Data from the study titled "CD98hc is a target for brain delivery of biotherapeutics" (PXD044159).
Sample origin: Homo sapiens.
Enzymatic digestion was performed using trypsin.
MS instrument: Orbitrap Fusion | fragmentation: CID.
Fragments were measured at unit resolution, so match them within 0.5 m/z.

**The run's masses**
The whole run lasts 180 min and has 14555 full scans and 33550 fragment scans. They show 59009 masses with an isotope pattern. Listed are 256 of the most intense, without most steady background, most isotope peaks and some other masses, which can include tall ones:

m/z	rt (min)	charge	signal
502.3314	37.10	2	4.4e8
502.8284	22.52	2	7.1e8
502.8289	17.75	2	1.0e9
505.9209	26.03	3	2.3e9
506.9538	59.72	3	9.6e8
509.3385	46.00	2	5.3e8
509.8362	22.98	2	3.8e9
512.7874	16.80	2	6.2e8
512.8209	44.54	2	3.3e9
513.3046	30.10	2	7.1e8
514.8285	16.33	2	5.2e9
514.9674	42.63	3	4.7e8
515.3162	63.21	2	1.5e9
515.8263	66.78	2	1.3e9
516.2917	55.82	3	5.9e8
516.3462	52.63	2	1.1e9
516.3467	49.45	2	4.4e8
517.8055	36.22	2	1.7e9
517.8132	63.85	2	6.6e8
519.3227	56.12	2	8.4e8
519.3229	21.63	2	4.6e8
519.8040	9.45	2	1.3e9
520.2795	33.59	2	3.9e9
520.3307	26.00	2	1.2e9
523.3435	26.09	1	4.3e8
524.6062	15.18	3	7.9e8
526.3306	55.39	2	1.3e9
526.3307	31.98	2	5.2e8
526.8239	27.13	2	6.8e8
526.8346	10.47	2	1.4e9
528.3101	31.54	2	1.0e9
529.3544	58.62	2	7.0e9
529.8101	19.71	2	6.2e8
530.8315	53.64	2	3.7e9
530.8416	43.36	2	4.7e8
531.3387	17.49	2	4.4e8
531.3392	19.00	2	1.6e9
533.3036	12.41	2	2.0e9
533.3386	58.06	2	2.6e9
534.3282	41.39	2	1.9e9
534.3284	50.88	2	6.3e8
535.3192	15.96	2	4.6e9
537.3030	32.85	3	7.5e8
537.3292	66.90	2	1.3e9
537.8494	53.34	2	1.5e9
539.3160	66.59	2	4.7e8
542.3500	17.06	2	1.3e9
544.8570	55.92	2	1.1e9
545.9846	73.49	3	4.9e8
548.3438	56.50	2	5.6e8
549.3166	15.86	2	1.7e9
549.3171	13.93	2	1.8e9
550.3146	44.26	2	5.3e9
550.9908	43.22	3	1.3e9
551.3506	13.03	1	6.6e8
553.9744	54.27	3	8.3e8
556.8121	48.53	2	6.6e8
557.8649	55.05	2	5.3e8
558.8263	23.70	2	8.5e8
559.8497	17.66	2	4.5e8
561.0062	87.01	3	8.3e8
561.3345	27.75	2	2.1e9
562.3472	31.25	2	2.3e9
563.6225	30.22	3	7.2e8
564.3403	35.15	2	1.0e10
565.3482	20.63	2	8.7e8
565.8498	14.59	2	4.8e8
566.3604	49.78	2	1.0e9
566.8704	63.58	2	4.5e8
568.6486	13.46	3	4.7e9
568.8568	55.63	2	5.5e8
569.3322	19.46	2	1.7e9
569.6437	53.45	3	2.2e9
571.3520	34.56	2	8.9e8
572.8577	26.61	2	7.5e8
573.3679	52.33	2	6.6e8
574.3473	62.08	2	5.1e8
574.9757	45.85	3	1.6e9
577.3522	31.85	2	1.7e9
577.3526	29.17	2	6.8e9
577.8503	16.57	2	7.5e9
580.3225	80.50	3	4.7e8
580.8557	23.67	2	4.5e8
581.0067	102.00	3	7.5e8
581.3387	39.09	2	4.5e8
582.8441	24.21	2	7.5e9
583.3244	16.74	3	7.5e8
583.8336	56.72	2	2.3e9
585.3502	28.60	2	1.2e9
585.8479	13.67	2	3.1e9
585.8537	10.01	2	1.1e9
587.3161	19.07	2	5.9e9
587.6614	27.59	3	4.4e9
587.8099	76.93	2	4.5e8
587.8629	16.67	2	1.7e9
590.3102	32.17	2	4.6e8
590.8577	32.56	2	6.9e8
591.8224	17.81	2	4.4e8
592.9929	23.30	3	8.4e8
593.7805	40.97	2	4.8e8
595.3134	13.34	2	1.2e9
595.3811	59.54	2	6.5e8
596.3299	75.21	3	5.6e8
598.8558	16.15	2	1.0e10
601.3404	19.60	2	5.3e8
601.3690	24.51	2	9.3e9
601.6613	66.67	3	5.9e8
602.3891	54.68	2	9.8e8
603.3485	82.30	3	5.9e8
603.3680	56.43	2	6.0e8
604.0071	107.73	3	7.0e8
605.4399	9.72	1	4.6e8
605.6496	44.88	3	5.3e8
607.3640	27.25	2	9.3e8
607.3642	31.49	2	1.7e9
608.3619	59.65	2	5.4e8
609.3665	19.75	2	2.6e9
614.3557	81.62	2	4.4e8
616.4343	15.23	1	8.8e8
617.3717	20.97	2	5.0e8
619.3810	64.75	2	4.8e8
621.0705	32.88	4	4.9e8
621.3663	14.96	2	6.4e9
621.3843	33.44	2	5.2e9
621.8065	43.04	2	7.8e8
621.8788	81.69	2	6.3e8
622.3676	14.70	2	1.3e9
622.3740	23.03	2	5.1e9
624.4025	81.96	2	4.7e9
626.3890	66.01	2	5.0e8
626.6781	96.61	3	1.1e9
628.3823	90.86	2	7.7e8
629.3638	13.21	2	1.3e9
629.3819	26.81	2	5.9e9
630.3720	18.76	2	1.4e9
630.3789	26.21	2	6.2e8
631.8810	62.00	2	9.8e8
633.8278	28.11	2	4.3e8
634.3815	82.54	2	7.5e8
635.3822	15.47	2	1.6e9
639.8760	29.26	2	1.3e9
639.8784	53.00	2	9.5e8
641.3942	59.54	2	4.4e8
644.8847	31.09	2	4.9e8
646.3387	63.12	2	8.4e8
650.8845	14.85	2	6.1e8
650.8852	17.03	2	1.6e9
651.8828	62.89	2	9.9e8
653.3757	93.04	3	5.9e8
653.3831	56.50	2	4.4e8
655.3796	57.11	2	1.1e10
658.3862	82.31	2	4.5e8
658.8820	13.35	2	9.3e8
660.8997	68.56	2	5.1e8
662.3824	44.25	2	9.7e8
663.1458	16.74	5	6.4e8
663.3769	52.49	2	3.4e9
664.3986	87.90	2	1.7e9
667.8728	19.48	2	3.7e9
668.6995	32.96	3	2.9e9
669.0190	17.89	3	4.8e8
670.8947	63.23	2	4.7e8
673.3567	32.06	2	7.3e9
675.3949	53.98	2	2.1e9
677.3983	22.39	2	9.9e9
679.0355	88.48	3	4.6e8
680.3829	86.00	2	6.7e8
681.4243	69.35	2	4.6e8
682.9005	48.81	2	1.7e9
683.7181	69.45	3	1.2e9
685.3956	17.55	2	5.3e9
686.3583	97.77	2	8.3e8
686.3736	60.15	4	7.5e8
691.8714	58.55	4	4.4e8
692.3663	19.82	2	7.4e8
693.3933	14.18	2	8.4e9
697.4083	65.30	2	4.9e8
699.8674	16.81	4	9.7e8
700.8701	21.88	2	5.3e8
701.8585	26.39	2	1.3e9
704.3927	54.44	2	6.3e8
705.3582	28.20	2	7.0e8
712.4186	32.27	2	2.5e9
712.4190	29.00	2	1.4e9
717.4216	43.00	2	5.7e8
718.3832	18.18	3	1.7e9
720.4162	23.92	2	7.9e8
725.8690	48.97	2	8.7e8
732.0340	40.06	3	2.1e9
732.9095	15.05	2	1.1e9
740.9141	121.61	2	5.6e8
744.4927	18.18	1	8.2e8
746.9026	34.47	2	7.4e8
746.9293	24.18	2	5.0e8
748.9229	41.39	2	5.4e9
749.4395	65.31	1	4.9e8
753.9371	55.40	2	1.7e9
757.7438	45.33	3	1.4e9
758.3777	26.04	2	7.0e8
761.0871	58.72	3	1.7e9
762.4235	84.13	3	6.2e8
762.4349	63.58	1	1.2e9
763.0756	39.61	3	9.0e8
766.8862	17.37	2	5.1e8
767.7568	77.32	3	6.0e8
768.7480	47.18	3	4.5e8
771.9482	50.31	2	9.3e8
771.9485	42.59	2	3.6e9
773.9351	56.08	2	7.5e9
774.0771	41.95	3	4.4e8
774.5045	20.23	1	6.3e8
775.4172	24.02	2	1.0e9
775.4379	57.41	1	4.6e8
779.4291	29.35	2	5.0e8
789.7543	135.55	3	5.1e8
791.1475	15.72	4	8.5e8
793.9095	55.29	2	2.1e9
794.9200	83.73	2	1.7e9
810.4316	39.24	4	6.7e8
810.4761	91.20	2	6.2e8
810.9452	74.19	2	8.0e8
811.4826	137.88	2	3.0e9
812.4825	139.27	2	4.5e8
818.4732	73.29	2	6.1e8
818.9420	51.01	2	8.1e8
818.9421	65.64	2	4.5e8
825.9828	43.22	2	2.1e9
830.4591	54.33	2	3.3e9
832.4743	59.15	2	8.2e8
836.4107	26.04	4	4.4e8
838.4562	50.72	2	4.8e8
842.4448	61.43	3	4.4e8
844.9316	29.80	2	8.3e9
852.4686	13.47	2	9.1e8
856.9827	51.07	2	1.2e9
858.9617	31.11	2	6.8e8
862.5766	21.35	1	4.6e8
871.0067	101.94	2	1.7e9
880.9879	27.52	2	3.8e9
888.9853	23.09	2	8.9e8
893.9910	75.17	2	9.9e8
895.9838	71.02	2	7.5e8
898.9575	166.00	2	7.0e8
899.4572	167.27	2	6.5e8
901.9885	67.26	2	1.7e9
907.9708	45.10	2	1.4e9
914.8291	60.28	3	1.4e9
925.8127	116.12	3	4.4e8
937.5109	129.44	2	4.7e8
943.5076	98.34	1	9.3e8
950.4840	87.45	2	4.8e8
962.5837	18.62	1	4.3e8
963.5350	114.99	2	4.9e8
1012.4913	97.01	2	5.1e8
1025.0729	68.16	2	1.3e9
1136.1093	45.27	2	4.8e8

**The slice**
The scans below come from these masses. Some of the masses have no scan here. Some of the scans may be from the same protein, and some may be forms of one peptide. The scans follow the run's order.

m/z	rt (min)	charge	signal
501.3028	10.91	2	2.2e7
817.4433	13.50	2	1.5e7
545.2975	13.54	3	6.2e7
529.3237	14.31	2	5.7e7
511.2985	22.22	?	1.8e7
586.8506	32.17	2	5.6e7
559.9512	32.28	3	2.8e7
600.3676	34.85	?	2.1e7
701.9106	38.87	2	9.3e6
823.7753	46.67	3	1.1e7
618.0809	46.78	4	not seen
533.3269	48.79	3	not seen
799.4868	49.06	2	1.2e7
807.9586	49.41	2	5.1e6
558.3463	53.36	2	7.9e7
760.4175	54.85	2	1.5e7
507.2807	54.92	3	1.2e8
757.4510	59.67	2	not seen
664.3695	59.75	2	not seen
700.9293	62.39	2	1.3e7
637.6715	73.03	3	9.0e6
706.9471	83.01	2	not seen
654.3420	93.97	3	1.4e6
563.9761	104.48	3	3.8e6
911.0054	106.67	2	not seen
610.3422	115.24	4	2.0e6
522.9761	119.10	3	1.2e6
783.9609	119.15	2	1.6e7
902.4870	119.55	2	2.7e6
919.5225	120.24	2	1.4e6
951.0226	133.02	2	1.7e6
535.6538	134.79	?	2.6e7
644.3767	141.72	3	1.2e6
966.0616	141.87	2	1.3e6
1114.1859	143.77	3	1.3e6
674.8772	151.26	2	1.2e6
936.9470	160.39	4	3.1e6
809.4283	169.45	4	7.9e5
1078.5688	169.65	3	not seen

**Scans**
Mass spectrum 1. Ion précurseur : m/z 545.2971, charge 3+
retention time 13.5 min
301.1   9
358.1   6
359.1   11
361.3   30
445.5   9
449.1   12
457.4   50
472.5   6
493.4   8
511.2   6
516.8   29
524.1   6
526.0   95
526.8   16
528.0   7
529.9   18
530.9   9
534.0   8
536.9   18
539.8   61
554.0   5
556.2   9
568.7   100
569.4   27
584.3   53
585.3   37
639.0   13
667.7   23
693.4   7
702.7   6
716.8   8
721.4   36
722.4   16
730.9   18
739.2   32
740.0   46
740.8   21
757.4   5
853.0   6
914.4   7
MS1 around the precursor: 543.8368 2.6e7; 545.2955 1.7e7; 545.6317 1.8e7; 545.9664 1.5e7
Matched peaks: y3+ at 359.1, y8++ at 457.4, y9++ at 526.0, y11++ at 639.0, y12++ at 667.7, b1+ at 301.1, b2+ at 358.1, b4+ at 584.3, b5+ at 721.4, b5++ at 361.3, b8++ at 511.2, y9-H2O++ at 516.8, a5+ at 693.4, b7++ or y12+++ at 445.5, b5+ M+1 at 722.4
Candidate sequences: {"[TMT6plex]-AGPEHPAMVRPSR": "98%"}
Source protein: Ras-interacting protein 1 (RASIP1, Q5U651)

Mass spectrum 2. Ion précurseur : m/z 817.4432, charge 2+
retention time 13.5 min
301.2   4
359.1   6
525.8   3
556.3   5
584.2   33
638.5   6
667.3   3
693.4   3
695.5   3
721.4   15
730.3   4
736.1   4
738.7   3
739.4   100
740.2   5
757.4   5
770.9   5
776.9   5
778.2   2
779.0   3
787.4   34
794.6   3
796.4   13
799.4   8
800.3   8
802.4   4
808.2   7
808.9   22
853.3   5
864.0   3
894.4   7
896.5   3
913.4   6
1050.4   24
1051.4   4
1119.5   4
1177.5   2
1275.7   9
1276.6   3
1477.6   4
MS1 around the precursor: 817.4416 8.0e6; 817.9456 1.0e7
The same neutral mass as scan 1, at another charge and at about the same time. Shared peaks include scan 1's b1+, b4+, b5+, y3+, y9++ and y12++.
Matched peaks: y3+ at 359.1, y8+ at 913.4, y9+ at 1050.4, y9++ at 525.8, y12++ at 667.3, b1+ at 301.2, b4+ at 584.2, b5+ at 721.4, b9+ at 1119.5, b10+ at 1275.7, y7-NH3+ at 799.4, y8-NH3+ at 896.5, b6-H2O+ at 800.3, a4+ at 556.3, a5+ at 693.4, y9+ M+1 at 1051.4
Candidate sequences: {"[TMT6plex]-AGPEHPAMVRPSR": "99%"}
Source protein: Ras-interacting protein 1 (RASIP1, Q5U651)

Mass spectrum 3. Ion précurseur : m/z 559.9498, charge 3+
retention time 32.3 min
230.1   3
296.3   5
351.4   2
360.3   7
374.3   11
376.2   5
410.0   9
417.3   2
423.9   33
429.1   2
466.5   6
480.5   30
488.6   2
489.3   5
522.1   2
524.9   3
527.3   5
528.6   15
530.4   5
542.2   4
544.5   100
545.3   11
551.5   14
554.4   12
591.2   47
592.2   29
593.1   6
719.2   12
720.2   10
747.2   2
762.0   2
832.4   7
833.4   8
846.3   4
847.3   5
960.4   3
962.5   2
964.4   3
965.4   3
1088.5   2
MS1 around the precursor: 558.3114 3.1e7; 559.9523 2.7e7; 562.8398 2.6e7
Matched peaks: y5+ at 591.2, y5++ at 296.3, y6+ at 719.2, y6++ at 360.3, y7+ at 832.4, y8++ at 466.5, b2+ at 527.3, b4+ at 747.2, b4++ at 374.3, b5+ at 846.3, b5++ at 423.9, b6++ at 480.5, b7++ at 544.5
Candidate sequences: {"[TMT6plex]-HC[Carbamidomethyl]GYVLQPSTMR": "99%"}
Source protein: 1-phosphatidylinositol 4,5-bisphosphate phosphodiesterase gamma-1 (PLCG1, P19174)

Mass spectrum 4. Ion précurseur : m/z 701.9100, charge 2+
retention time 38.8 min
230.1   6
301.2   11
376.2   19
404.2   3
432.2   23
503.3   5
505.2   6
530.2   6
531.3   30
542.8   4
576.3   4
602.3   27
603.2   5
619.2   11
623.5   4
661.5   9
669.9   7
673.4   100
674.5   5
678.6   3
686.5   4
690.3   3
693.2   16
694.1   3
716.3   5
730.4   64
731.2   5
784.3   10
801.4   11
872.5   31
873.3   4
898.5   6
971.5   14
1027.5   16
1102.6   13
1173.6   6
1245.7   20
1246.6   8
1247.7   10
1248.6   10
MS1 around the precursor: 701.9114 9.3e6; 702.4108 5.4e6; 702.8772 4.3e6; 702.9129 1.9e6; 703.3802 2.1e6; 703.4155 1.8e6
Matched peaks: y1+ at 376.2, y2+ at 505.2, y3+ at 576.3, y4+ at 673.4, y5+ at 801.4, y6+ at 872.5, y7+ at 971.5, y8+ at 1102.6, b1+ at 301.2, b2+ at 432.2, b3+ at 531.3, b4+ at 602.3, b5+ at 730.4, b7+ at 898.5, b8+ at 1027.5, y5-NH3+ at 784.3, y8-H2O++ at 542.8, a2+ at 404.2, a3+ at 503.3, prec-H2O++ at 693.2, b4+ M+1 at 603.2, y4+ M+1 at 674.5, b5+ M+1 at 731.2, y6+ M+1 at 873.3
Candidate sequences: {"[TMT6plex]-AMVAQPAEK[TMT6plex]": "99%"}
Source protein: Protein Niban 1 (NIBAN1, Q9BZQ8)

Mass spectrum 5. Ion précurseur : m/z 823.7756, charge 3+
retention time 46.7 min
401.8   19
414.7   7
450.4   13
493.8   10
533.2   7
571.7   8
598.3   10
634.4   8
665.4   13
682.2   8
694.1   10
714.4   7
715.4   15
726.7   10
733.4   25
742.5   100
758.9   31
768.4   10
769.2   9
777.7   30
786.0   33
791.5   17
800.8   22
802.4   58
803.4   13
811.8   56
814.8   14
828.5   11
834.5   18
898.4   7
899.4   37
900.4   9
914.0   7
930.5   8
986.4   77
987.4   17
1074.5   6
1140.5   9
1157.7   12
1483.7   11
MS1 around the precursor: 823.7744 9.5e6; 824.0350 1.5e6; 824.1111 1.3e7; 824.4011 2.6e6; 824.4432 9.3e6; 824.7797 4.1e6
Matched peaks: y5+ at 634.4, y7+ at 802.4, y7++ at 401.8, y9+ at 930.5, y11+ at 1074.5, y14++ at 665.4, y15++ at 694.1, y16+ at 1483.7, y16++ at 742.5, y17++ at 786.0, b7+ at 715.4, b8+ at 828.5, b8++ at 414.7, b9+ at 899.4, b9++ at 450.4, b10+ at 986.4, b10++ at 493.8, b12+ at 1140.5, b16++ at 726.7, b19++ at 834.5, y16-H2O++ at 733.4, y7+ M+1 at 803.4, b9+ M+1 at 900.4, b10+ M+1 at 987.4
Candidate sequences: {"[TMT6plex]-AASGGAALASPGPGTGSGAPAGSGGK[TMT6plex]": "90%"}
Source protein: Ras-interacting protein 1 (RASIP1, Q5U651)

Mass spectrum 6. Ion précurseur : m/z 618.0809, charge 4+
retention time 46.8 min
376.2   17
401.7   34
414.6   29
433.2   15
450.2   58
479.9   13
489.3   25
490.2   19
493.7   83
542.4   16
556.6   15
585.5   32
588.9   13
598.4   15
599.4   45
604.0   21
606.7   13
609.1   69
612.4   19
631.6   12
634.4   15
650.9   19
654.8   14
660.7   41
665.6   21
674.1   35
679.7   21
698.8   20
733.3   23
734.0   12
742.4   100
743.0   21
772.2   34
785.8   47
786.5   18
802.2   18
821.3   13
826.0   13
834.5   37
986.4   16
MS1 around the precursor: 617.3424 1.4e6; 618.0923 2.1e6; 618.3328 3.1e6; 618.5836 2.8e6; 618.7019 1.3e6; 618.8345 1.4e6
Same neutral mass as scan 5, at another charge and at about the same time. The peaks in common include scan 5's b10+, b19++, y5+, y7+, y7++, y14++, y16++ and y17++.
Matched peaks: y1+ at 376.2, y2+ at 433.2, y5+ at 634.4, y7+ at 802.2, y7++ at 401.7, y14++ at 665.6, y16++ at 742.4, y17++ at 785.8, y18++ at 821.3, b10+ at 986.4, b19++ at 834.5
Candidate sequences: {"[TMT6plex]-AASGGAALASPGPGTGSGAPAGSGGK[TMT6plex]": "90%"}
Source protein: Ras-interacting protein 1 (RASIP1, Q5U651)

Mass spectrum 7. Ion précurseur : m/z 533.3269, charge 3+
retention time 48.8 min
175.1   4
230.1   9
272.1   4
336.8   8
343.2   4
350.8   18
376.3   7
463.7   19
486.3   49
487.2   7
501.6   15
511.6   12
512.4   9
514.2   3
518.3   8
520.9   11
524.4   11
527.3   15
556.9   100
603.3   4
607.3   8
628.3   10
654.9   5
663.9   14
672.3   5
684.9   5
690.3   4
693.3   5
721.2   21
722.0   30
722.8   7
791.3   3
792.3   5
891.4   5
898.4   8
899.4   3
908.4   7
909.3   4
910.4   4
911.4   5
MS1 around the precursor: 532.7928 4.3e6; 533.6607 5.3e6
Matched peaks: y1+ at 175.1, y2+ at 272.1, y4+ at 486.3, y6+ at 672.3, y6++ at 336.8, y8+ at 898.4, y9++ at 628.3, b1+ at 343.2, b2++ at 350.8, b4++ at 463.7, b6++ at 556.9, b7++ at 607.3, b8++ at 663.9, prec-H2O+++ at 527.3, y4+ M+1 at 487.2, y8+ M+1 at 899.4
Candidate sequences: {"[TMT6plex]-LK[TMT6plex]PEADTLPR": "99%"}
Source protein: Hepatic and glial cell adhesion molecule (HEPACAM, Q14CZ8)

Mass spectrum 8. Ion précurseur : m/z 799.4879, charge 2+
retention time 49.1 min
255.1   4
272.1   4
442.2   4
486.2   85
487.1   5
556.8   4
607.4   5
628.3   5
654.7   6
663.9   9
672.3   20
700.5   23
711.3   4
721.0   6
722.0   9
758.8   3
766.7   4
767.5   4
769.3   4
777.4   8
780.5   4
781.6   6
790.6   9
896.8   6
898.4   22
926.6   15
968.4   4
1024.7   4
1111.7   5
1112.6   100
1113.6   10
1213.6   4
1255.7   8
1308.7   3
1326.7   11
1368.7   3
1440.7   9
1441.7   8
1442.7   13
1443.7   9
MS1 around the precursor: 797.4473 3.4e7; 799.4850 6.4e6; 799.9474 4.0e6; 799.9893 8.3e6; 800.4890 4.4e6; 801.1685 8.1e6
Same neutral mass as scan 7, at another charge and at about the same time. The peaks in common include scan 7's b6++, b7++, b8++, y2+, y4+, y6+, y8+ and y9++.
Matched peaks: y2+ at 272.1, y4+ at 486.2, y6+ at 672.3, y8+ at 898.4, y9+ at 1255.7, y9++ at 628.3, b2+ at 700.5, b4+ at 926.6, b6+ at 1112.6, b6++ at 556.8, b7+ at 1213.6, b7++ at 607.4, b8+ at 1326.7, b8++ at 663.9, y2-NH3+ at 255.1, b3-NH3+ at 780.5, b8-H2O+ at 1308.7, prec-H2O++ at 790.6, y4+ M+1 at 487.1, b6+ M+1 at 1113.6
Candidate sequences: {"[TMT6plex]-LK[TMT6plex]PEADTLPR": "99%"}
Source protein: Hepatic and glial cell adhesion molecule (HEPACAM, Q14CZ8)

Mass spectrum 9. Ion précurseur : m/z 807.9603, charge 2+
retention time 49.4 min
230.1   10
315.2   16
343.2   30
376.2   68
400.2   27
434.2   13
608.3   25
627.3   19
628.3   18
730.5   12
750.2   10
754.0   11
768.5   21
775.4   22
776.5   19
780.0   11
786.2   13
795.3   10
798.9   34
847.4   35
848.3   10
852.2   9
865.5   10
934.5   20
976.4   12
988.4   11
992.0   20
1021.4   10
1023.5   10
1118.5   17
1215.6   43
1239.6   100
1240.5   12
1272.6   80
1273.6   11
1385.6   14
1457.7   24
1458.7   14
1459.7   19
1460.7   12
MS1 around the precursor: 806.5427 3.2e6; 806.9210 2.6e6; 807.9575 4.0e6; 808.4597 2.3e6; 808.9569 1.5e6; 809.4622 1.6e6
Matched peaks: y1+ at 376.2, y6+ at 847.4, y7+ at 934.5, y8+ at 1021.4, y9+ at 1118.5, y10+ at 1215.6, y10++ at 608.3, y11+ at 1272.6, b1+ at 343.2, b2+ at 400.2, b6+ at 768.5, b7+ at 865.5, b9+ at 1023.5, b11+ at 1239.6, a1+ at 315.2, y5+ or b6-H2O+ at 750.2, prec-H2O++ at 798.9, y6+ M+1 at 848.3, b11+ M+1 at 1240.5, y11+ M+1 at 1273.6
Candidate sequences: {"[TMT6plex]-IGPPSSPSATDK[TMT6plex]": "99%"}
Source protein: Protein EFR3 homolog A (EFR3A, Q14156)

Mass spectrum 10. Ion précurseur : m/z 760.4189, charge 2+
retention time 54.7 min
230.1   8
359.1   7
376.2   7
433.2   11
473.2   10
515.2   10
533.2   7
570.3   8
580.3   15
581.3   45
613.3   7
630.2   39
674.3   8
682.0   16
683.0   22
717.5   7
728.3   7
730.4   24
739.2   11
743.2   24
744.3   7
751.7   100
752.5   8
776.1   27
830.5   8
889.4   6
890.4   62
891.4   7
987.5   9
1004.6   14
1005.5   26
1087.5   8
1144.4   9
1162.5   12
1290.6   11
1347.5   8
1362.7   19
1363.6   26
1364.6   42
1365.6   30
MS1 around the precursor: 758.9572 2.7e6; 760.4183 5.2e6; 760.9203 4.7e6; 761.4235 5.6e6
Matched peaks: y1+ at 376.2, y2+ at 433.2, y3+ at 580.3, y5+ at 890.4, y6+ at 1005.5, y7++ at 581.3, b1+ at 359.1, b2+ at 515.2, b3+ at 630.2, b6+ at 1087.5, b7+ at 1144.4, y6-H2O+ at 987.5, b3-NH3+ at 613.3, prec-H2O++ at 751.7, y5+ M+1 at 891.4
Candidate sequences: {"[TMT6plex]-ERDFYFGK[TMT6plex]": "99%"}
Source protein: Microtubule-associated protein RP/EB family member 2 (MAPRE2, Q15555) (or a close relative)

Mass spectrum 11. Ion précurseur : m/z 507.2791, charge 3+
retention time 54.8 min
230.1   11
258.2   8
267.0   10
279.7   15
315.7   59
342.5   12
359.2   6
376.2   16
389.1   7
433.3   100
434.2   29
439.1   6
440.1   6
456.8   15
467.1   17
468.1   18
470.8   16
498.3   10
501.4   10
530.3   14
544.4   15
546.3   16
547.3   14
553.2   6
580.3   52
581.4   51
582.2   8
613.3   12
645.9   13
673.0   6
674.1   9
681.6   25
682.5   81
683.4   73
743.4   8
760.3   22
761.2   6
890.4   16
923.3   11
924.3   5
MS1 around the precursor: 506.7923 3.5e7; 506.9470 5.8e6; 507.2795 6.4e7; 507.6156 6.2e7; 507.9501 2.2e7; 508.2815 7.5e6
The same neutral mass as scan 10, in a different charge state and at about the same time. Recurring here: scan 10's b1+, y1+, y2+, y3+ and y5+.
Matched peaks: y1+ at 376.2, y2+ at 433.3, y3+ at 580.3, y4+ at 743.4, y5+ at 890.4, b1+ at 359.2, b2++ at 258.2, b3++ at 315.7, b4++ at 389.1, b5++ at 470.8, b6++ at 544.4, b2-NH3+ at 498.3, b3-NH3+ at 613.3, prec-H2O+++ at 501.4, y2+ M+1 at 434.2
Candidate sequences: {"[TMT6plex]-ERDFYFGK[TMT6plex]": "90%"}
Source protein: Microtubule-associated protein RP/EB family member 2 (MAPRE2, Q15555) (or a close relative)

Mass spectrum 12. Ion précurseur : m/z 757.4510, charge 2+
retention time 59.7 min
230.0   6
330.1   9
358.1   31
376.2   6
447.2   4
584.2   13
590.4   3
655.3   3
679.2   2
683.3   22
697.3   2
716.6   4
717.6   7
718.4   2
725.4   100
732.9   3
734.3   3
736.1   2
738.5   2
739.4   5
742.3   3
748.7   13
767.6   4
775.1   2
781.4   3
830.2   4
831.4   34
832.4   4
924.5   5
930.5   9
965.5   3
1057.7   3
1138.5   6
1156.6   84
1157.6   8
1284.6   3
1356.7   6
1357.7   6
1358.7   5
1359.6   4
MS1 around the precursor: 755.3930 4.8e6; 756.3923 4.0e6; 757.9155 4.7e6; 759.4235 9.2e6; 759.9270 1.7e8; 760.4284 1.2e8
Matched peaks: y1+ at 376.2, y2+ at 447.2, y5+ at 734.3, y6+ at 831.4, y7+ at 930.5, y9+ at 1156.6, b1+ at 358.1, b3+ at 584.2, b4+ at 683.3, a1+ at 330.1, a4+ at 655.3, prec-H2O++ at 748.7, y6+ M+1 at 832.4, y9+ M+1 at 1157.6
Candidate sequences: {"[TMT6plex]-QPEVPSSLAK[TMT6plex]": "99%"}
Source protein: Protein Niban 1 (NIBAN1, Q9BZQ8)

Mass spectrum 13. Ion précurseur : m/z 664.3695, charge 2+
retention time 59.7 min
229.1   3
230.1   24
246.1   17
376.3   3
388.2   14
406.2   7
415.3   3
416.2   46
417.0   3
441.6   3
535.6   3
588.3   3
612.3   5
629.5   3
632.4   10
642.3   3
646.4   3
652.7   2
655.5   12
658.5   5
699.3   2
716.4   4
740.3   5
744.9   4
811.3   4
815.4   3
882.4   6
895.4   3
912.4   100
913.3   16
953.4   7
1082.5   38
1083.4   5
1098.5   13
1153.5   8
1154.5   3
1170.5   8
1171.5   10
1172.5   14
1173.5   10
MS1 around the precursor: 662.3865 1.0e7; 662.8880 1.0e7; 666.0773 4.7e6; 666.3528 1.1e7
Matched peaks: y2+ at 246.1, y6+ at 588.3, y7+ at 716.4, y8+ at 815.4, y9+ at 912.4, b1+ at 416.2, b3+ at 612.3, b4+ at 740.3, b5+ at 811.3, b6+ at 882.4, b7+ at 953.4, b8+ at 1082.5, b9+ at 1153.5, y2-NH3+ at 229.1, y7-NH3+ at 699.3, y9-NH3+ at 895.4, a1+ at 388.2, prec-H2O++ at 655.5, b1+ M+1 at 417.0, y9+ M+1 at 913.3, b8+ M+1 at 1083.4, b9+ M+1 at 1154.5
Candidate sequences: {"[TMT6plex]-WPVQAAAEAR": "99%"}
Source protein: Microtubule-associated protein 6 (MAP6, Q96JE9)

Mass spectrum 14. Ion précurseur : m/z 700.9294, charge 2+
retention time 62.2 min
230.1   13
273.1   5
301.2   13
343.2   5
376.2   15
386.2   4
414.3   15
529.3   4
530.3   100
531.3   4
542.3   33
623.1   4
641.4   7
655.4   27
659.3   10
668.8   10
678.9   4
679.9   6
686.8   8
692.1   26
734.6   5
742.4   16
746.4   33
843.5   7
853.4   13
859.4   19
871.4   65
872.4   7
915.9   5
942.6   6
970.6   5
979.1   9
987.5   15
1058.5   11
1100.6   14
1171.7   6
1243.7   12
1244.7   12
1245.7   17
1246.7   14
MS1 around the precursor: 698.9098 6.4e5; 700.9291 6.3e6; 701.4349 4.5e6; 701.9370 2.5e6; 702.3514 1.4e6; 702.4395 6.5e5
Matched peaks: y1+ at 376.2, y3+ at 530.3, y4+ at 659.3, y5+ at 746.4, y6+ at 859.4, y7+ at 987.5, y8+ at 1100.6, b1+ at 301.2, b2+ at 414.3, b3+ at 542.3, b4+ at 655.4, b5+ at 742.4, b6+ at 871.4, y4-H2O+ at 641.4, y7-NH3+ at 970.6, b6-H2O+ at 853.4, a1+ at 273.1, a2+ at 386.2, a6+ at 843.5, prec-H2O++ at 692.1, y3+ M+1 at 531.3, b6+ M+1 at 872.4
Candidate sequences: {"[TMT6plex]-ALQLSEPGK[TMT6plex]": "99%"}
Source protein: Transmembrane protein 126A (TMEM126A, Q9H061)

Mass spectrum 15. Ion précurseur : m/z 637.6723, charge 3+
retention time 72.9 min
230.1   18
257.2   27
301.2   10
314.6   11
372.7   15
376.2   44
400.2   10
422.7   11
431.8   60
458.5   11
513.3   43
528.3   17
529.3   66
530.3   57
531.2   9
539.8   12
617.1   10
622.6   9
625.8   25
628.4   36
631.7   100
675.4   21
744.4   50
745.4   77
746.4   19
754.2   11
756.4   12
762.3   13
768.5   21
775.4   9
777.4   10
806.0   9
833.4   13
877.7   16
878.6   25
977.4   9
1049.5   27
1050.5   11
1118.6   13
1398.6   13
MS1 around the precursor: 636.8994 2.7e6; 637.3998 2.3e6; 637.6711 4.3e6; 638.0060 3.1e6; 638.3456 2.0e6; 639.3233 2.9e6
Matched peaks: y1+ at 376.2, y2+ at 513.3, y2++ at 257.2, y3+ at 628.4, y3++ at 314.6, y4+ at 775.4, y5++ at 431.8, y6+ at 977.4, y7++ at 539.8, y12++ at 756.4, y13++ at 806.0, b1+ at 301.2, b2+ at 400.2, b4+ at 528.3, b5+ at 675.4, b6+ at 762.3, b7+ at 833.4, b9+ at 1049.5, b12+ at 1398.6, b13++ at 768.5, b6-H2O+ at 744.4, b10-H2O+ at 1118.6, prec-H2O+++ at 631.7, b9+ M+1 at 1050.5
Candidate sequences: {"[TMT6plex]-AVGAFSATDSFDHK[TMT6plex]": "99%"}
Source protein: Parvalbumin alpha (PVALB, P20472)

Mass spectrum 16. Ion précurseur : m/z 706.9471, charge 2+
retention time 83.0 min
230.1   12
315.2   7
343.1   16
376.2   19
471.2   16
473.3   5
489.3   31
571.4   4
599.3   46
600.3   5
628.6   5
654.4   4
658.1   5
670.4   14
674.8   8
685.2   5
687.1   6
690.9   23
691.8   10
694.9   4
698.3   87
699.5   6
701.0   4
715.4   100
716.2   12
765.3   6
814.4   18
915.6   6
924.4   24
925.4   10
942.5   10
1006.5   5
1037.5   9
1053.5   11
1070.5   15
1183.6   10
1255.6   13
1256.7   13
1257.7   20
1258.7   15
Matched peaks: y1+ at 376.2, y2+ at 489.3, y4+ at 715.4, y5+ at 814.4, y6+ at 942.5, y7+ at 1070.5, b1+ at 343.1, b2+ at 471.2, b3+ at 599.3, b6+ at 924.4, b7+ at 1037.5, y7-NH3+ at 1053.5, a1+ at 315.2, a3+ at 571.4, a4+ at 670.4, y4+ M+1 at 716.2, b6+ M+1 at 925.4
Candidate sequences: {"[TMT6plex]-LQQVPELK[TMT6plex]": "99%"}
Source protein: TBC1 domain family member 17 (TBC1D17, Q9HA65)

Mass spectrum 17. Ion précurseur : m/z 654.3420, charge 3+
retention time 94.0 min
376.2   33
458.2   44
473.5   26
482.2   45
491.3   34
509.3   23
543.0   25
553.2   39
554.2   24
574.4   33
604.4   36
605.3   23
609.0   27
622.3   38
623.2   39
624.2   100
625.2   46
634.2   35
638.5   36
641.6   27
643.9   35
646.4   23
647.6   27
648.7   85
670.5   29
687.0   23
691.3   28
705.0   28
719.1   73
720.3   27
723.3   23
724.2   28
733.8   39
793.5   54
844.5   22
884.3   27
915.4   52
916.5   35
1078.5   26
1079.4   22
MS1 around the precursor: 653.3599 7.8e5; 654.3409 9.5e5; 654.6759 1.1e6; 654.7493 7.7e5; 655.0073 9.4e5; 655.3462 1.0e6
Matched peaks: y4+ at 482.2, y5+ at 553.2, y6+ at 624.2, y7+ at 723.3, b2+ at 458.2, b6+ at 844.5, b7+ at 915.4, b8+ at 1078.5, b11++ at 705.0, y6+ M+1 at 625.2, b7+ M+1 at 916.5, b8+ M+1 at 1079.4
Candidate sequences: {"[TMT6plex]-VETIGDAYC[Carbamidomethyl]VAAGLHR": "99%"}
Source protein: Guanylate cyclase soluble subunit alpha-2 (GUCY1A2, P33402)

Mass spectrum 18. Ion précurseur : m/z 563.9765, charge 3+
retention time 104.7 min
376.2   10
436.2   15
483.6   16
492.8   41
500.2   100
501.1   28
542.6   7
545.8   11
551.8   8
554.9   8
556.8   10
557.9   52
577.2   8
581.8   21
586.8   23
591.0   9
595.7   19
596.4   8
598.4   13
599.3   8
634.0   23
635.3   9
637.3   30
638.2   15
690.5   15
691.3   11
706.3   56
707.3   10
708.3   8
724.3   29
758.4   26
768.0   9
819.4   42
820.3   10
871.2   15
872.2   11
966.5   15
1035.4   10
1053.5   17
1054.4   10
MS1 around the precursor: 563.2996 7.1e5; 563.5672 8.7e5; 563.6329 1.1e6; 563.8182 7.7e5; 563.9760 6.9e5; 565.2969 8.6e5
Matched peaks: y4+ at 500.2, y5+ at 637.3, y6+ at 724.3, y7+ at 871.2, y7++ at 436.2, y8++ at 492.8, b3+ at 577.2, b4+ at 706.3, b5+ at 819.4, b6+ at 966.5, b7+ at 1053.5, b8++ at 595.7, b11++ at 758.4, b8-H2O++ at 586.8, b9-H2O++ at 635.3, y4+ M+1 at 501.1, y5+ M+1 at 638.2, b4+ M+1 at 707.3, b5+ M+1 at 820.3, b7+ M+1 at 1054.4
Candidate sequences: {"[TMT6plex]-ALYELFSHPVER": "99%"}
Source protein: Transmembrane protein 231 (TMEM231, Q9H6L2)

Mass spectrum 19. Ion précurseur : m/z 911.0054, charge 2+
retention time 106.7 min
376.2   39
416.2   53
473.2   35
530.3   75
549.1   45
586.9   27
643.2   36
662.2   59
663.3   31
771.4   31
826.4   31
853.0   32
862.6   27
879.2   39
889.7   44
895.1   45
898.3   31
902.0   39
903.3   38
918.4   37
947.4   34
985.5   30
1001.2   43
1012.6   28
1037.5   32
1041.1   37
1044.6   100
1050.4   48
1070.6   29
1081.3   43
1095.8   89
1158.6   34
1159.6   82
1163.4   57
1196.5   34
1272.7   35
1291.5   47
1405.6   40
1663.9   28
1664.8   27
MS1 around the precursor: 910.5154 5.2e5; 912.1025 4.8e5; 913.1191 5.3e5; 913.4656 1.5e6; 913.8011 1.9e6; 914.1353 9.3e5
Matched peaks: y1+ at 376.2, y2+ at 473.2, y3+ at 530.3, y5+ at 771.4, y6+ at 918.4, y10+ at 1405.6, b2+ at 416.2, b4+ at 643.2, b6+ at 903.3, b7+ at 1050.4, b9+ at 1291.5, prec-H2O++ at 902.0
Candidate sequences: {"[TMT6plex]-ADVQMEFIQGPK[TMT6plex]": "99%"}
Source protein: Microtubule-associated protein 2 (MAP2, P11137)

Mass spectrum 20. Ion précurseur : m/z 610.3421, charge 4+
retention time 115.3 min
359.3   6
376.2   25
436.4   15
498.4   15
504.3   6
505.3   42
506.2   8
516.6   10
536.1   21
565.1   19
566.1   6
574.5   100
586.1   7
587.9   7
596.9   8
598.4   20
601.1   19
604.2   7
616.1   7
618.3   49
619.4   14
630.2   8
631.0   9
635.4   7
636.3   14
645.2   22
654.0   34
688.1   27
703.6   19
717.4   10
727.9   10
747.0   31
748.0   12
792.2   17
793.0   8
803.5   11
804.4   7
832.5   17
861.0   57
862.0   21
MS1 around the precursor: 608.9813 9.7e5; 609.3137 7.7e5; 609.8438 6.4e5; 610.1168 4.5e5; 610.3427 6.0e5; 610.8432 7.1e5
Matched peaks: y1+ at 376.2, y2+ at 505.3, y3+ at 618.3, y4+ at 717.4, y8++ at 654.0, y9++ at 703.6, y10++ at 747.0, y11++ at 803.5, b6+ at 832.5, b11++ at 727.9, b12++ at 792.2, b13++ at 861.0, b13+++ at 574.5, b4-H2O+ at 598.4, y2+ M+1 at 506.2, y3+ M+1 at 619.4
Candidate sequences: {"[TMT6plex]-VLSSSEISVHWEHVLEK[TMT6plex] via the M+1 peak": "99%"}
Source protein: Contactin-1 (CNTN1, Q12860)

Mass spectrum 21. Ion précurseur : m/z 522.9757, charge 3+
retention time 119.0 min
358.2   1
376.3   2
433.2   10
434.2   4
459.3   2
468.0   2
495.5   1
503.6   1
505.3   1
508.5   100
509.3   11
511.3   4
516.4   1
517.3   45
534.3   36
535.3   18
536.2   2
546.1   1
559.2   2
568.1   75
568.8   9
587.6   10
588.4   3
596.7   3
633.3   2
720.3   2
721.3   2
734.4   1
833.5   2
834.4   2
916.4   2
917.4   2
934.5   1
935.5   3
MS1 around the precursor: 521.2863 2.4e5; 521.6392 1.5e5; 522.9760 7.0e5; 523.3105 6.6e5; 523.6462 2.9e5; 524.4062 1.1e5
Matched peaks: y1+ at 376.3, y2+ at 433.2, y3+ at 534.3, y5+ at 734.4, b5+ at 833.5, b6+ at 934.5, b8++ at 568.1, b7-H2O++ at 508.5, b9-H2O++ at 587.6
Candidate sequences: {"[TMT6plex]-EDFVLTVTGK[TMT6plex]": "99%"}
Source protein: Nuclear factor 1 A-type (NFIA, Q12857) (or a close relative)

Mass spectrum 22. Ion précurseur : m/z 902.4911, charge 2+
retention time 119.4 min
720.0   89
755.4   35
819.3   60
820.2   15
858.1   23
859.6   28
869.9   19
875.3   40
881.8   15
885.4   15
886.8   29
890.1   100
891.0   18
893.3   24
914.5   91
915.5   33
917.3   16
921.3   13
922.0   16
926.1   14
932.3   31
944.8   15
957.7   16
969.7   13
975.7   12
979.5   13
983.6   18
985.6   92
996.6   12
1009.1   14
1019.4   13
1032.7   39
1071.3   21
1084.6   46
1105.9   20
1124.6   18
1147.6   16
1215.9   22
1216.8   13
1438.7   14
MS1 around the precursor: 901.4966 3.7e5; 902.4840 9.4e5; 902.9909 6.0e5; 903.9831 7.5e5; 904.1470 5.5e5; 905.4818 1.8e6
Matched peaks: nothing assigned
Candidate sequences: no confident match

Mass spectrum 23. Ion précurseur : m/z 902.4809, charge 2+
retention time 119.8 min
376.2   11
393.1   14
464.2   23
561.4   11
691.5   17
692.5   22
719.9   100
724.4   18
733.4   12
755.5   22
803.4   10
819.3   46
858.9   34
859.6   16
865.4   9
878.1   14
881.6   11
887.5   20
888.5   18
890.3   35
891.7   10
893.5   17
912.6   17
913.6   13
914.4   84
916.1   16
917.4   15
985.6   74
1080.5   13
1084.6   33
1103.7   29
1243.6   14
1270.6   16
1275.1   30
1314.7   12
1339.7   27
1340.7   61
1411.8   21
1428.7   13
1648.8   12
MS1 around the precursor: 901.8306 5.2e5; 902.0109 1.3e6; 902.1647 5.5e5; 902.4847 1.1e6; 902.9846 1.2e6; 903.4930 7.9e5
Matched peaks: y1+ at 376.2, y6+ at 914.4, y7+ at 985.6, y8+ at 1084.6, y9+ at 1270.6, y11++ at 719.9, y12++ at 755.5, b7+ at 819.3, b8+ at 890.3, b13+ at 1428.7, prec-H2O++ at 893.5
Candidate sequences: {"MYAPAWVAPEALQK[TMT6plex]": "65%", "none of these": "35%"}
Source protein: Scaffold protein ILK (ILK, Q13418), if the peptide is right

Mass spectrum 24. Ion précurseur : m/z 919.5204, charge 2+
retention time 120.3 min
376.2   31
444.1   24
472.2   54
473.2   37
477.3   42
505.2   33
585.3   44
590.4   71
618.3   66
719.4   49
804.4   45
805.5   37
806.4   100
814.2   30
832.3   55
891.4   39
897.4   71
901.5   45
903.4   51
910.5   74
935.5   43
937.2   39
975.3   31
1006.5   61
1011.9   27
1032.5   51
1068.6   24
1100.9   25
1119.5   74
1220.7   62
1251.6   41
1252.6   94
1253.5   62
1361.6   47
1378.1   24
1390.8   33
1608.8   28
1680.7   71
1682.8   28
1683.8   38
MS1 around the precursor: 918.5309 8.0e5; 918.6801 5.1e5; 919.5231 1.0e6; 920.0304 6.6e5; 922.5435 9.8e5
Matched peaks: y1+ at 376.2, y2+ at 477.3, y3+ at 590.4, y4+ at 719.4, y5+ at 806.4, y6+ at 935.5, y7+ at 1006.5, y9+ at 1220.7, y11+ at 1390.8, b3+ at 505.2, b4+ at 618.3, b6+ at 832.3, b7+ at 903.4, b8+ at 1032.5, b11+ at 1361.6, y8+ or b9+ at 1119.5, prec-H2O++ at 910.5
Candidate sequences: {"[TMT6plex]-SMGLTLAESELTK[TMT6plex]": "99%"}
Source protein: Rho guanine nucleotide exchange factor 12 (ARHGEF12, Q9NZN5)

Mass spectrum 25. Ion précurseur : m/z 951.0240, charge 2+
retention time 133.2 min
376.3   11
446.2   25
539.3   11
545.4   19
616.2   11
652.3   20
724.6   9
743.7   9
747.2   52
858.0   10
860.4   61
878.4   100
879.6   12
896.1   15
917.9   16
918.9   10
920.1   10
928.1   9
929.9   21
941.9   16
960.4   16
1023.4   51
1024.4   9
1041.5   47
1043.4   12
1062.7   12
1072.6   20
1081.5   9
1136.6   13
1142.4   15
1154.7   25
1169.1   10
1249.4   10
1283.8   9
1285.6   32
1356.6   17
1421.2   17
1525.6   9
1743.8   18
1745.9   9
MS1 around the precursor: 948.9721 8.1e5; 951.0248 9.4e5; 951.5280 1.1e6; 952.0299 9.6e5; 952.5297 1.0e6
Matched peaks: y1+ at 376.3, y2+ at 539.3, y3+ at 652.3, y5+ at 878.4, y6+ at 1041.5, y7+ at 1154.7, y8+ at 1285.6, y9+ at 1356.6, b2+ at 446.2, b4+ at 616.2, b5+ at 747.2, b6+ at 860.4, b7+ at 1023.4, b9+ at 1249.4, b11+ at 1525.6, y7-H2O+ at 1136.6, prec-H2O++ at 941.9, y5+ M+1 at 879.6, b7+ M+1 at 1024.4
Candidate sequences: {"[TMT6plex]-SEVAMLYPELYK[TMT6plex]": "99%"}
Source protein: Probable phospholipid-transporting ATPase IIA (ATP9A, O75110)

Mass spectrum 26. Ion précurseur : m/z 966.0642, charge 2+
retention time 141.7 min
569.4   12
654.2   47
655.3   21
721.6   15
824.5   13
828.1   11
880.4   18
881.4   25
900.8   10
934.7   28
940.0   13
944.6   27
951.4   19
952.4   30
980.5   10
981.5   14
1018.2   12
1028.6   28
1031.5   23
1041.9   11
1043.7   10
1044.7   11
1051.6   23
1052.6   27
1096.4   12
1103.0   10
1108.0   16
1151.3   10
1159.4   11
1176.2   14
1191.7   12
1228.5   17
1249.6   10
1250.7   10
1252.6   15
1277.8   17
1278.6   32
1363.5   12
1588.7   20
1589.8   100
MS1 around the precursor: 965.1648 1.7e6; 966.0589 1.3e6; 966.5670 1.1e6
Matched peaks: y6+ at 654.2, y8+ at 880.4, y9+ at 951.4, y13+ at 1249.6, y16+ at 1588.7, b3+ at 569.4, b6+ at 824.5, b7+ at 881.4, b8+ at 980.5, b9+ at 1051.6, b11+ at 1277.8, y6+ M+1 at 655.3
Candidate sequences: {"[TMT6plex]-LPELAAGVAPEPPLATR": "99%"}
Source protein: Ras-interacting protein 1 (RASIP1, Q5U651)

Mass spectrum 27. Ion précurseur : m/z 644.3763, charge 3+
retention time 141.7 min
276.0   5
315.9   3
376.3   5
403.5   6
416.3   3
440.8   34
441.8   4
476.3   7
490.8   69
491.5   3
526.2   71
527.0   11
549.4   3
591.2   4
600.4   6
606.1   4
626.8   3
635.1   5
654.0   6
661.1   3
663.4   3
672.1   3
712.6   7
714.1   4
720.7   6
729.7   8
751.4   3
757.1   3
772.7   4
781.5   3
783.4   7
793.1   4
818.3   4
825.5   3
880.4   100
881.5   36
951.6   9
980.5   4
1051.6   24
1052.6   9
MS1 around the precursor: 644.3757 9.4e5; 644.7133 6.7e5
The same neutral mass as scan 26, in a different charge state and at about the same time. Recurring here: that scan's b8+, b9+, y8+ and y9+.
Matched peaks: y2+ at 276.0, y7+ at 783.4, y8+ at 880.4, y8++ at 440.8, y9+ at 951.6, y9++ at 476.3, b8+ at 980.5, b8++ at 490.8, b9+ at 1051.6, b14++ at 793.1, b9++ or y10++ at 526.2, b9+ M+1 at 1052.6
Candidate sequences: {"[TMT6plex]-LPELAAGVAPEPPLATR": "90%"}
Source protein: Ras-interacting protein 1 (RASIP1, Q5U651)

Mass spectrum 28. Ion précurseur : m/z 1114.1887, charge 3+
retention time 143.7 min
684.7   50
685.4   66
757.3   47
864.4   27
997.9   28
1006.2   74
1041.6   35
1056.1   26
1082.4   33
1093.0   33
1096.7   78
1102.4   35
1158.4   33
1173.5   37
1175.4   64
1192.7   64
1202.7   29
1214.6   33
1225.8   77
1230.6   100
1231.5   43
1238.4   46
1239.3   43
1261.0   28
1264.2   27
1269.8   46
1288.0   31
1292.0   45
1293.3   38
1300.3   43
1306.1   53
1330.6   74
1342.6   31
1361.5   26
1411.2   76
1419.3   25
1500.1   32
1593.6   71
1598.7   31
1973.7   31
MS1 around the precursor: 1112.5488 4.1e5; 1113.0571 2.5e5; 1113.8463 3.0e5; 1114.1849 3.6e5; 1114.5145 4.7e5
Matched peaks: y9+ at 1173.5, y10+ at 1230.6, y22++ at 1292.0, b4+ at 757.3, b9+ at 1330.6, b21++ at 1306.1, y10+ M+1 at 1231.5
Candidate sequences: {"[TMT6plex]-LWLDNTENDLNQGDDHGFSPLHWAC[Carbamidomethyl]R via the M+1 peak": "55%", "none of these": "45%"}
Source protein: Scaffold protein ILK (ILK, Q13418), if the peptide is right

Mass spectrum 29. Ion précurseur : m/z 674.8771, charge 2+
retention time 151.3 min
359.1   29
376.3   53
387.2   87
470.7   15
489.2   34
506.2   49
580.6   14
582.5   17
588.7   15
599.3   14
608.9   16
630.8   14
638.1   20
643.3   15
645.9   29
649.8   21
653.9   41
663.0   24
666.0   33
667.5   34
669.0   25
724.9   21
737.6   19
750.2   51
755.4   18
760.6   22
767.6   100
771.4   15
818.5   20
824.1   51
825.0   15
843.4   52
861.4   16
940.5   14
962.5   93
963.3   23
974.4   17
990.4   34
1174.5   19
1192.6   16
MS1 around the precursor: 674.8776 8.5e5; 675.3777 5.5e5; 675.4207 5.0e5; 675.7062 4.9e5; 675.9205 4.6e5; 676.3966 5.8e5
Matched peaks: y3+ at 387.2, y5+ at 599.3, y7+ at 843.4, y8+ at 990.4, b1+ at 359.1, b2+ at 506.2, b4+ at 750.2, b6+ at 962.5, b8+ at 1174.5, prec-H2O++ at 666.0, b6+ M+1 at 963.3
Candidate sequences: {"[TMT6plex]-EFPFPDVLR": "98%"}
Source protein: TBC1 domain family member 17 (TBC1D17, Q9HA65)

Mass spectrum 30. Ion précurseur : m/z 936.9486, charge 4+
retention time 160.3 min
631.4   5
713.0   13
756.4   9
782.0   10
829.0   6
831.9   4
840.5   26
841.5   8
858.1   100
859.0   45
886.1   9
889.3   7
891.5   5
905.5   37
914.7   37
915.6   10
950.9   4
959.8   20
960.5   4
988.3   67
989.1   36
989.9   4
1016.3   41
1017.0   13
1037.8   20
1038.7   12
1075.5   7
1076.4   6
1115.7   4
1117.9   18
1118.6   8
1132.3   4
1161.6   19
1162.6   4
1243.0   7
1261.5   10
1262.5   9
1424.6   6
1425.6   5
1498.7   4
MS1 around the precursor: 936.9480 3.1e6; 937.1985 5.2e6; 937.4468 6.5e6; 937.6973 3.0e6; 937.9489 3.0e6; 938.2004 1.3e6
Matched peaks: y16++ at 858.1, y17++ at 914.7, y18++ at 988.3, y19++ at 1037.8, y20++ at 1117.9, y21++ at 1161.6, y22+++ at 829.0, b6+ at 889.3, b7+ at 1075.5, b8+ at 1132.3, b9+ at 1261.5, b10+ at 1424.6, b10++ at 713.0, b11++ at 756.4, b13++ at 886.1, b14++ at 959.8, b15++ at 1016.3, b7+ M+1 at 1076.4, b9+ M+1 at 1262.5, b10+ M+1 at 1425.6
Candidate sequences: {"[TMT6plex]-VDSDDQWGEYSC[Carbamidomethyl]VFLPEPMGTANIQLHGPPR": "90%"}
Source protein: Basigin (BSG, P35613)

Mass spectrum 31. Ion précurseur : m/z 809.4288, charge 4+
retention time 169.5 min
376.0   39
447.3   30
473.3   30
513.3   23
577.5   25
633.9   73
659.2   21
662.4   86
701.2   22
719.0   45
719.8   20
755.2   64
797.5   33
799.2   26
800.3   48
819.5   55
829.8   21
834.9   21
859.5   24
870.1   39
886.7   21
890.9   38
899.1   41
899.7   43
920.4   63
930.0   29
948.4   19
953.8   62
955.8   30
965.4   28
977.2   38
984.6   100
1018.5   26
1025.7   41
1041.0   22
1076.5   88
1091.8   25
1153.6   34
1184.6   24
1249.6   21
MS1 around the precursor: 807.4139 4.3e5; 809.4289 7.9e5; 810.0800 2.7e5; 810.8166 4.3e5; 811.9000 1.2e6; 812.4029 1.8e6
Matched peaks: y1+ at 376.0, y2+ at 447.3, y6+ at 965.4, y12++ at 819.5, y13++ at 899.7, y14++ at 955.8, y15++ at 984.6, y16++ at 1041.0, b7+ at 1025.7, b7++ at 513.3, b8+ at 1153.6, b8++ at 577.5, b12++ at 799.2, b19++ at 1184.6, y6-NH3+ at 948.4, b9-NH3+ at 1249.6
Candidate sequences: {"[TMT6plex]-QPFPNIVQLGLC[Carbamidomethyl]EPETSEVYQQAK[TMT6plex] via the M+1 peak": "90%"}
Source protein: Apoptotic protease-activating factor 1 (APAF1, O14727)

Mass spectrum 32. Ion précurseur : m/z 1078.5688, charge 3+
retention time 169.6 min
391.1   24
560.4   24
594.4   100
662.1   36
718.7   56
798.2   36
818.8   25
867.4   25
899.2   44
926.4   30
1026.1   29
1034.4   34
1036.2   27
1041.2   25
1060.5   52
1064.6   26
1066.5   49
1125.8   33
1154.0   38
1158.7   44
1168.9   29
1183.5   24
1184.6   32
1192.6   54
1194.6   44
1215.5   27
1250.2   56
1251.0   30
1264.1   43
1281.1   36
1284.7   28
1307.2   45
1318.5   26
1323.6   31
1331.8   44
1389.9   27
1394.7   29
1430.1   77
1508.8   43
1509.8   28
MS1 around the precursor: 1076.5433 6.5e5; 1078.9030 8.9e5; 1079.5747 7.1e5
Matched peaks: y11+ at 1508.8, y13++ at 899.2, y16++ at 1041.2, y22++ at 1389.9, b6+ at 926.4, b10+ at 1323.6, b19++ at 1184.6, b23++ at 1430.1, y10-NH3+ or b22++ at 1394.7, y11+ M+1 at 1509.8
Candidate sequences: {"[TMT6plex]-QPFPNIVQLGLC[Carbamidomethyl]EPETSEVYQQAK[TMT6plex]": "90%"}
Source protein: Apoptotic protease-activating factor 1 (APAF1, O14727)

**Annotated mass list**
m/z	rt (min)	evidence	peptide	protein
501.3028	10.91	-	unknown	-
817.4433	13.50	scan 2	[TMT6plex]-AGPEHPAMVRPSR	RASIP1
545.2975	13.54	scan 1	[TMT6plex]-AGPEHPAMVRPSR	RASIP1
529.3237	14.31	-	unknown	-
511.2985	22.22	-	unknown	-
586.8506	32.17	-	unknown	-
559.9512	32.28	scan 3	[TMT6plex]-HC[Carbamidomethyl]GYVLQPSTMR	PLCG1
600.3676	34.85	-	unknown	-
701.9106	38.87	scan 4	[TMT6plex]-AMVAQPAEK[TMT6plex]	NIBAN1
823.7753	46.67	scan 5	[TMT6plex]-AASGGAALASPGPGTGSGAPAGSGGK[TMT6plex]	RASIP1
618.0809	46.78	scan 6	[TMT6plex]-AASGGAALASPGPGTGSGAPAGSGGK[TMT6plex]	RASIP1
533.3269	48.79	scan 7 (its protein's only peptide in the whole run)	[TMT6plex]-LK[TMT6plex]PEADTLPR	HEPACAM (rests on one peptide)
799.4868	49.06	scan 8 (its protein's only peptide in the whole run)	[TMT6plex]-LK[TMT6plex]PEADTLPR	HEPACAM (rests on one peptide)
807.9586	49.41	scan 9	[TMT6plex]-IGPPSSPSATDK[TMT6plex]	EFR3A
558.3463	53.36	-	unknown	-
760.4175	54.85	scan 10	[TMT6plex]-ERDFYFGK[TMT6plex]	MAPRE2 (or a close relative)
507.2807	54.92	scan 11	[TMT6plex]-ERDFYFGK[TMT6plex]	MAPRE2 (or a close relative)
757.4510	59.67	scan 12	[TMT6plex]-QPEVPSSLAK[TMT6plex]	NIBAN1
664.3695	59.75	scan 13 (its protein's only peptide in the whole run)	[TMT6plex]-WPVQAAAEAR	MAP6 (rests on one peptide)
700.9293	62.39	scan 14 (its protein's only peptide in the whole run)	[TMT6plex]-ALQLSEPGK[TMT6plex]	TMEM126A (rests on one peptide)
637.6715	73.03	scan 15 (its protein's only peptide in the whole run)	[TMT6plex]-AVGAFSATDSFDHK[TMT6plex]	PVALB (rests on one peptide)
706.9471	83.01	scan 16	[TMT6plex]-LQQVPELK[TMT6plex]	TBC1D17
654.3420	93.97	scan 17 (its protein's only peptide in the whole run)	[TMT6plex]-VETIGDAYC[Carbamidomethyl]VAAGLHR	GUCY1A2 (rests on one peptide)
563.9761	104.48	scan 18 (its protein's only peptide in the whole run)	[TMT6plex]-ALYELFSHPVER	TMEM231 (rests on one peptide)
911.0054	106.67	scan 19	[TMT6plex]-ADVQMEFIQGPK[TMT6plex]	MAP2
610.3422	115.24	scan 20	[TMT6plex]-VLSSSEISVHWEHVLEK[TMT6plex] via the M+1 peak	CNTN1
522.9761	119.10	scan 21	[TMT6plex]-EDFVLTVTGK[TMT6plex]	NFIA (or a close relative)
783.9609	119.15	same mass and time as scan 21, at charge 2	[TMT6plex]-EDFVLTVTGK[TMT6plex]	NFIA (or a close relative)
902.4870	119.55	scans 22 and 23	MYAPAWVAPEALQK[TMT6plex] (uncertain)	ILK, if the peptide is right
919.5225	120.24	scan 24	[TMT6plex]-SMGLTLAESELTK[TMT6plex]	ARHGEF12
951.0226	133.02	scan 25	[TMT6plex]-SEVAMLYPELYK[TMT6plex]	ATP9A
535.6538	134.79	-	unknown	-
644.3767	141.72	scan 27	[TMT6plex]-LPELAAGVAPEPPLATR	RASIP1
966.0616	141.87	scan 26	[TMT6plex]-LPELAAGVAPEPPLATR	RASIP1
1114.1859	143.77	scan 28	[TMT6plex]-LWLDNTENDLNQGDDHGFSPLHWAC[Carbamidomethyl]R via the M+1 peak (uncertain)	ILK, if the peptide is right
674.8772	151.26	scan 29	[TMT6plex]-EFPFPDVLR	TBC1D17
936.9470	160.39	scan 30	[TMT6plex]-VDSDDQWGEYSC[Carbamidomethyl]VFLPEPMGTANIQLHGPPR	BSG
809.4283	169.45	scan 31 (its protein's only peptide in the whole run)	[TMT6plex]-QPFPNIVQLGLC[Carbamidomethyl]EPETSEVYQQAK[TMT6plex] via the M+1 peak	APAF1 (rests on one peptide)
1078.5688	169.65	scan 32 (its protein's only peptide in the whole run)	[TMT6plex]-QPFPNIVQLGLC[Carbamidomethyl]EPETSEVYQQAK[TMT6plex]	APAF1 (rests on one peptide)

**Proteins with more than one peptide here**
- Scans 1, 2, 5, 6, 26 and 27: 3 peptides of Ras-interacting protein 1 (RASIP1, Q5U651). These scans cover residues 124-140, 290-315 and 442-454 of its 963 residues.
- Scans 4 and 12: 2 peptides of Protein Niban 1 (NIBAN1, Q9BZQ8). These scans cover residues 329-337 and 627-636 of its 928 residues.
- Scans 16 and 29: 2 peptides of TBC1 domain family member 17 (TBC1D17, Q9HA65). These scans cover residues 296-303 and 503-511 of its 648 residues.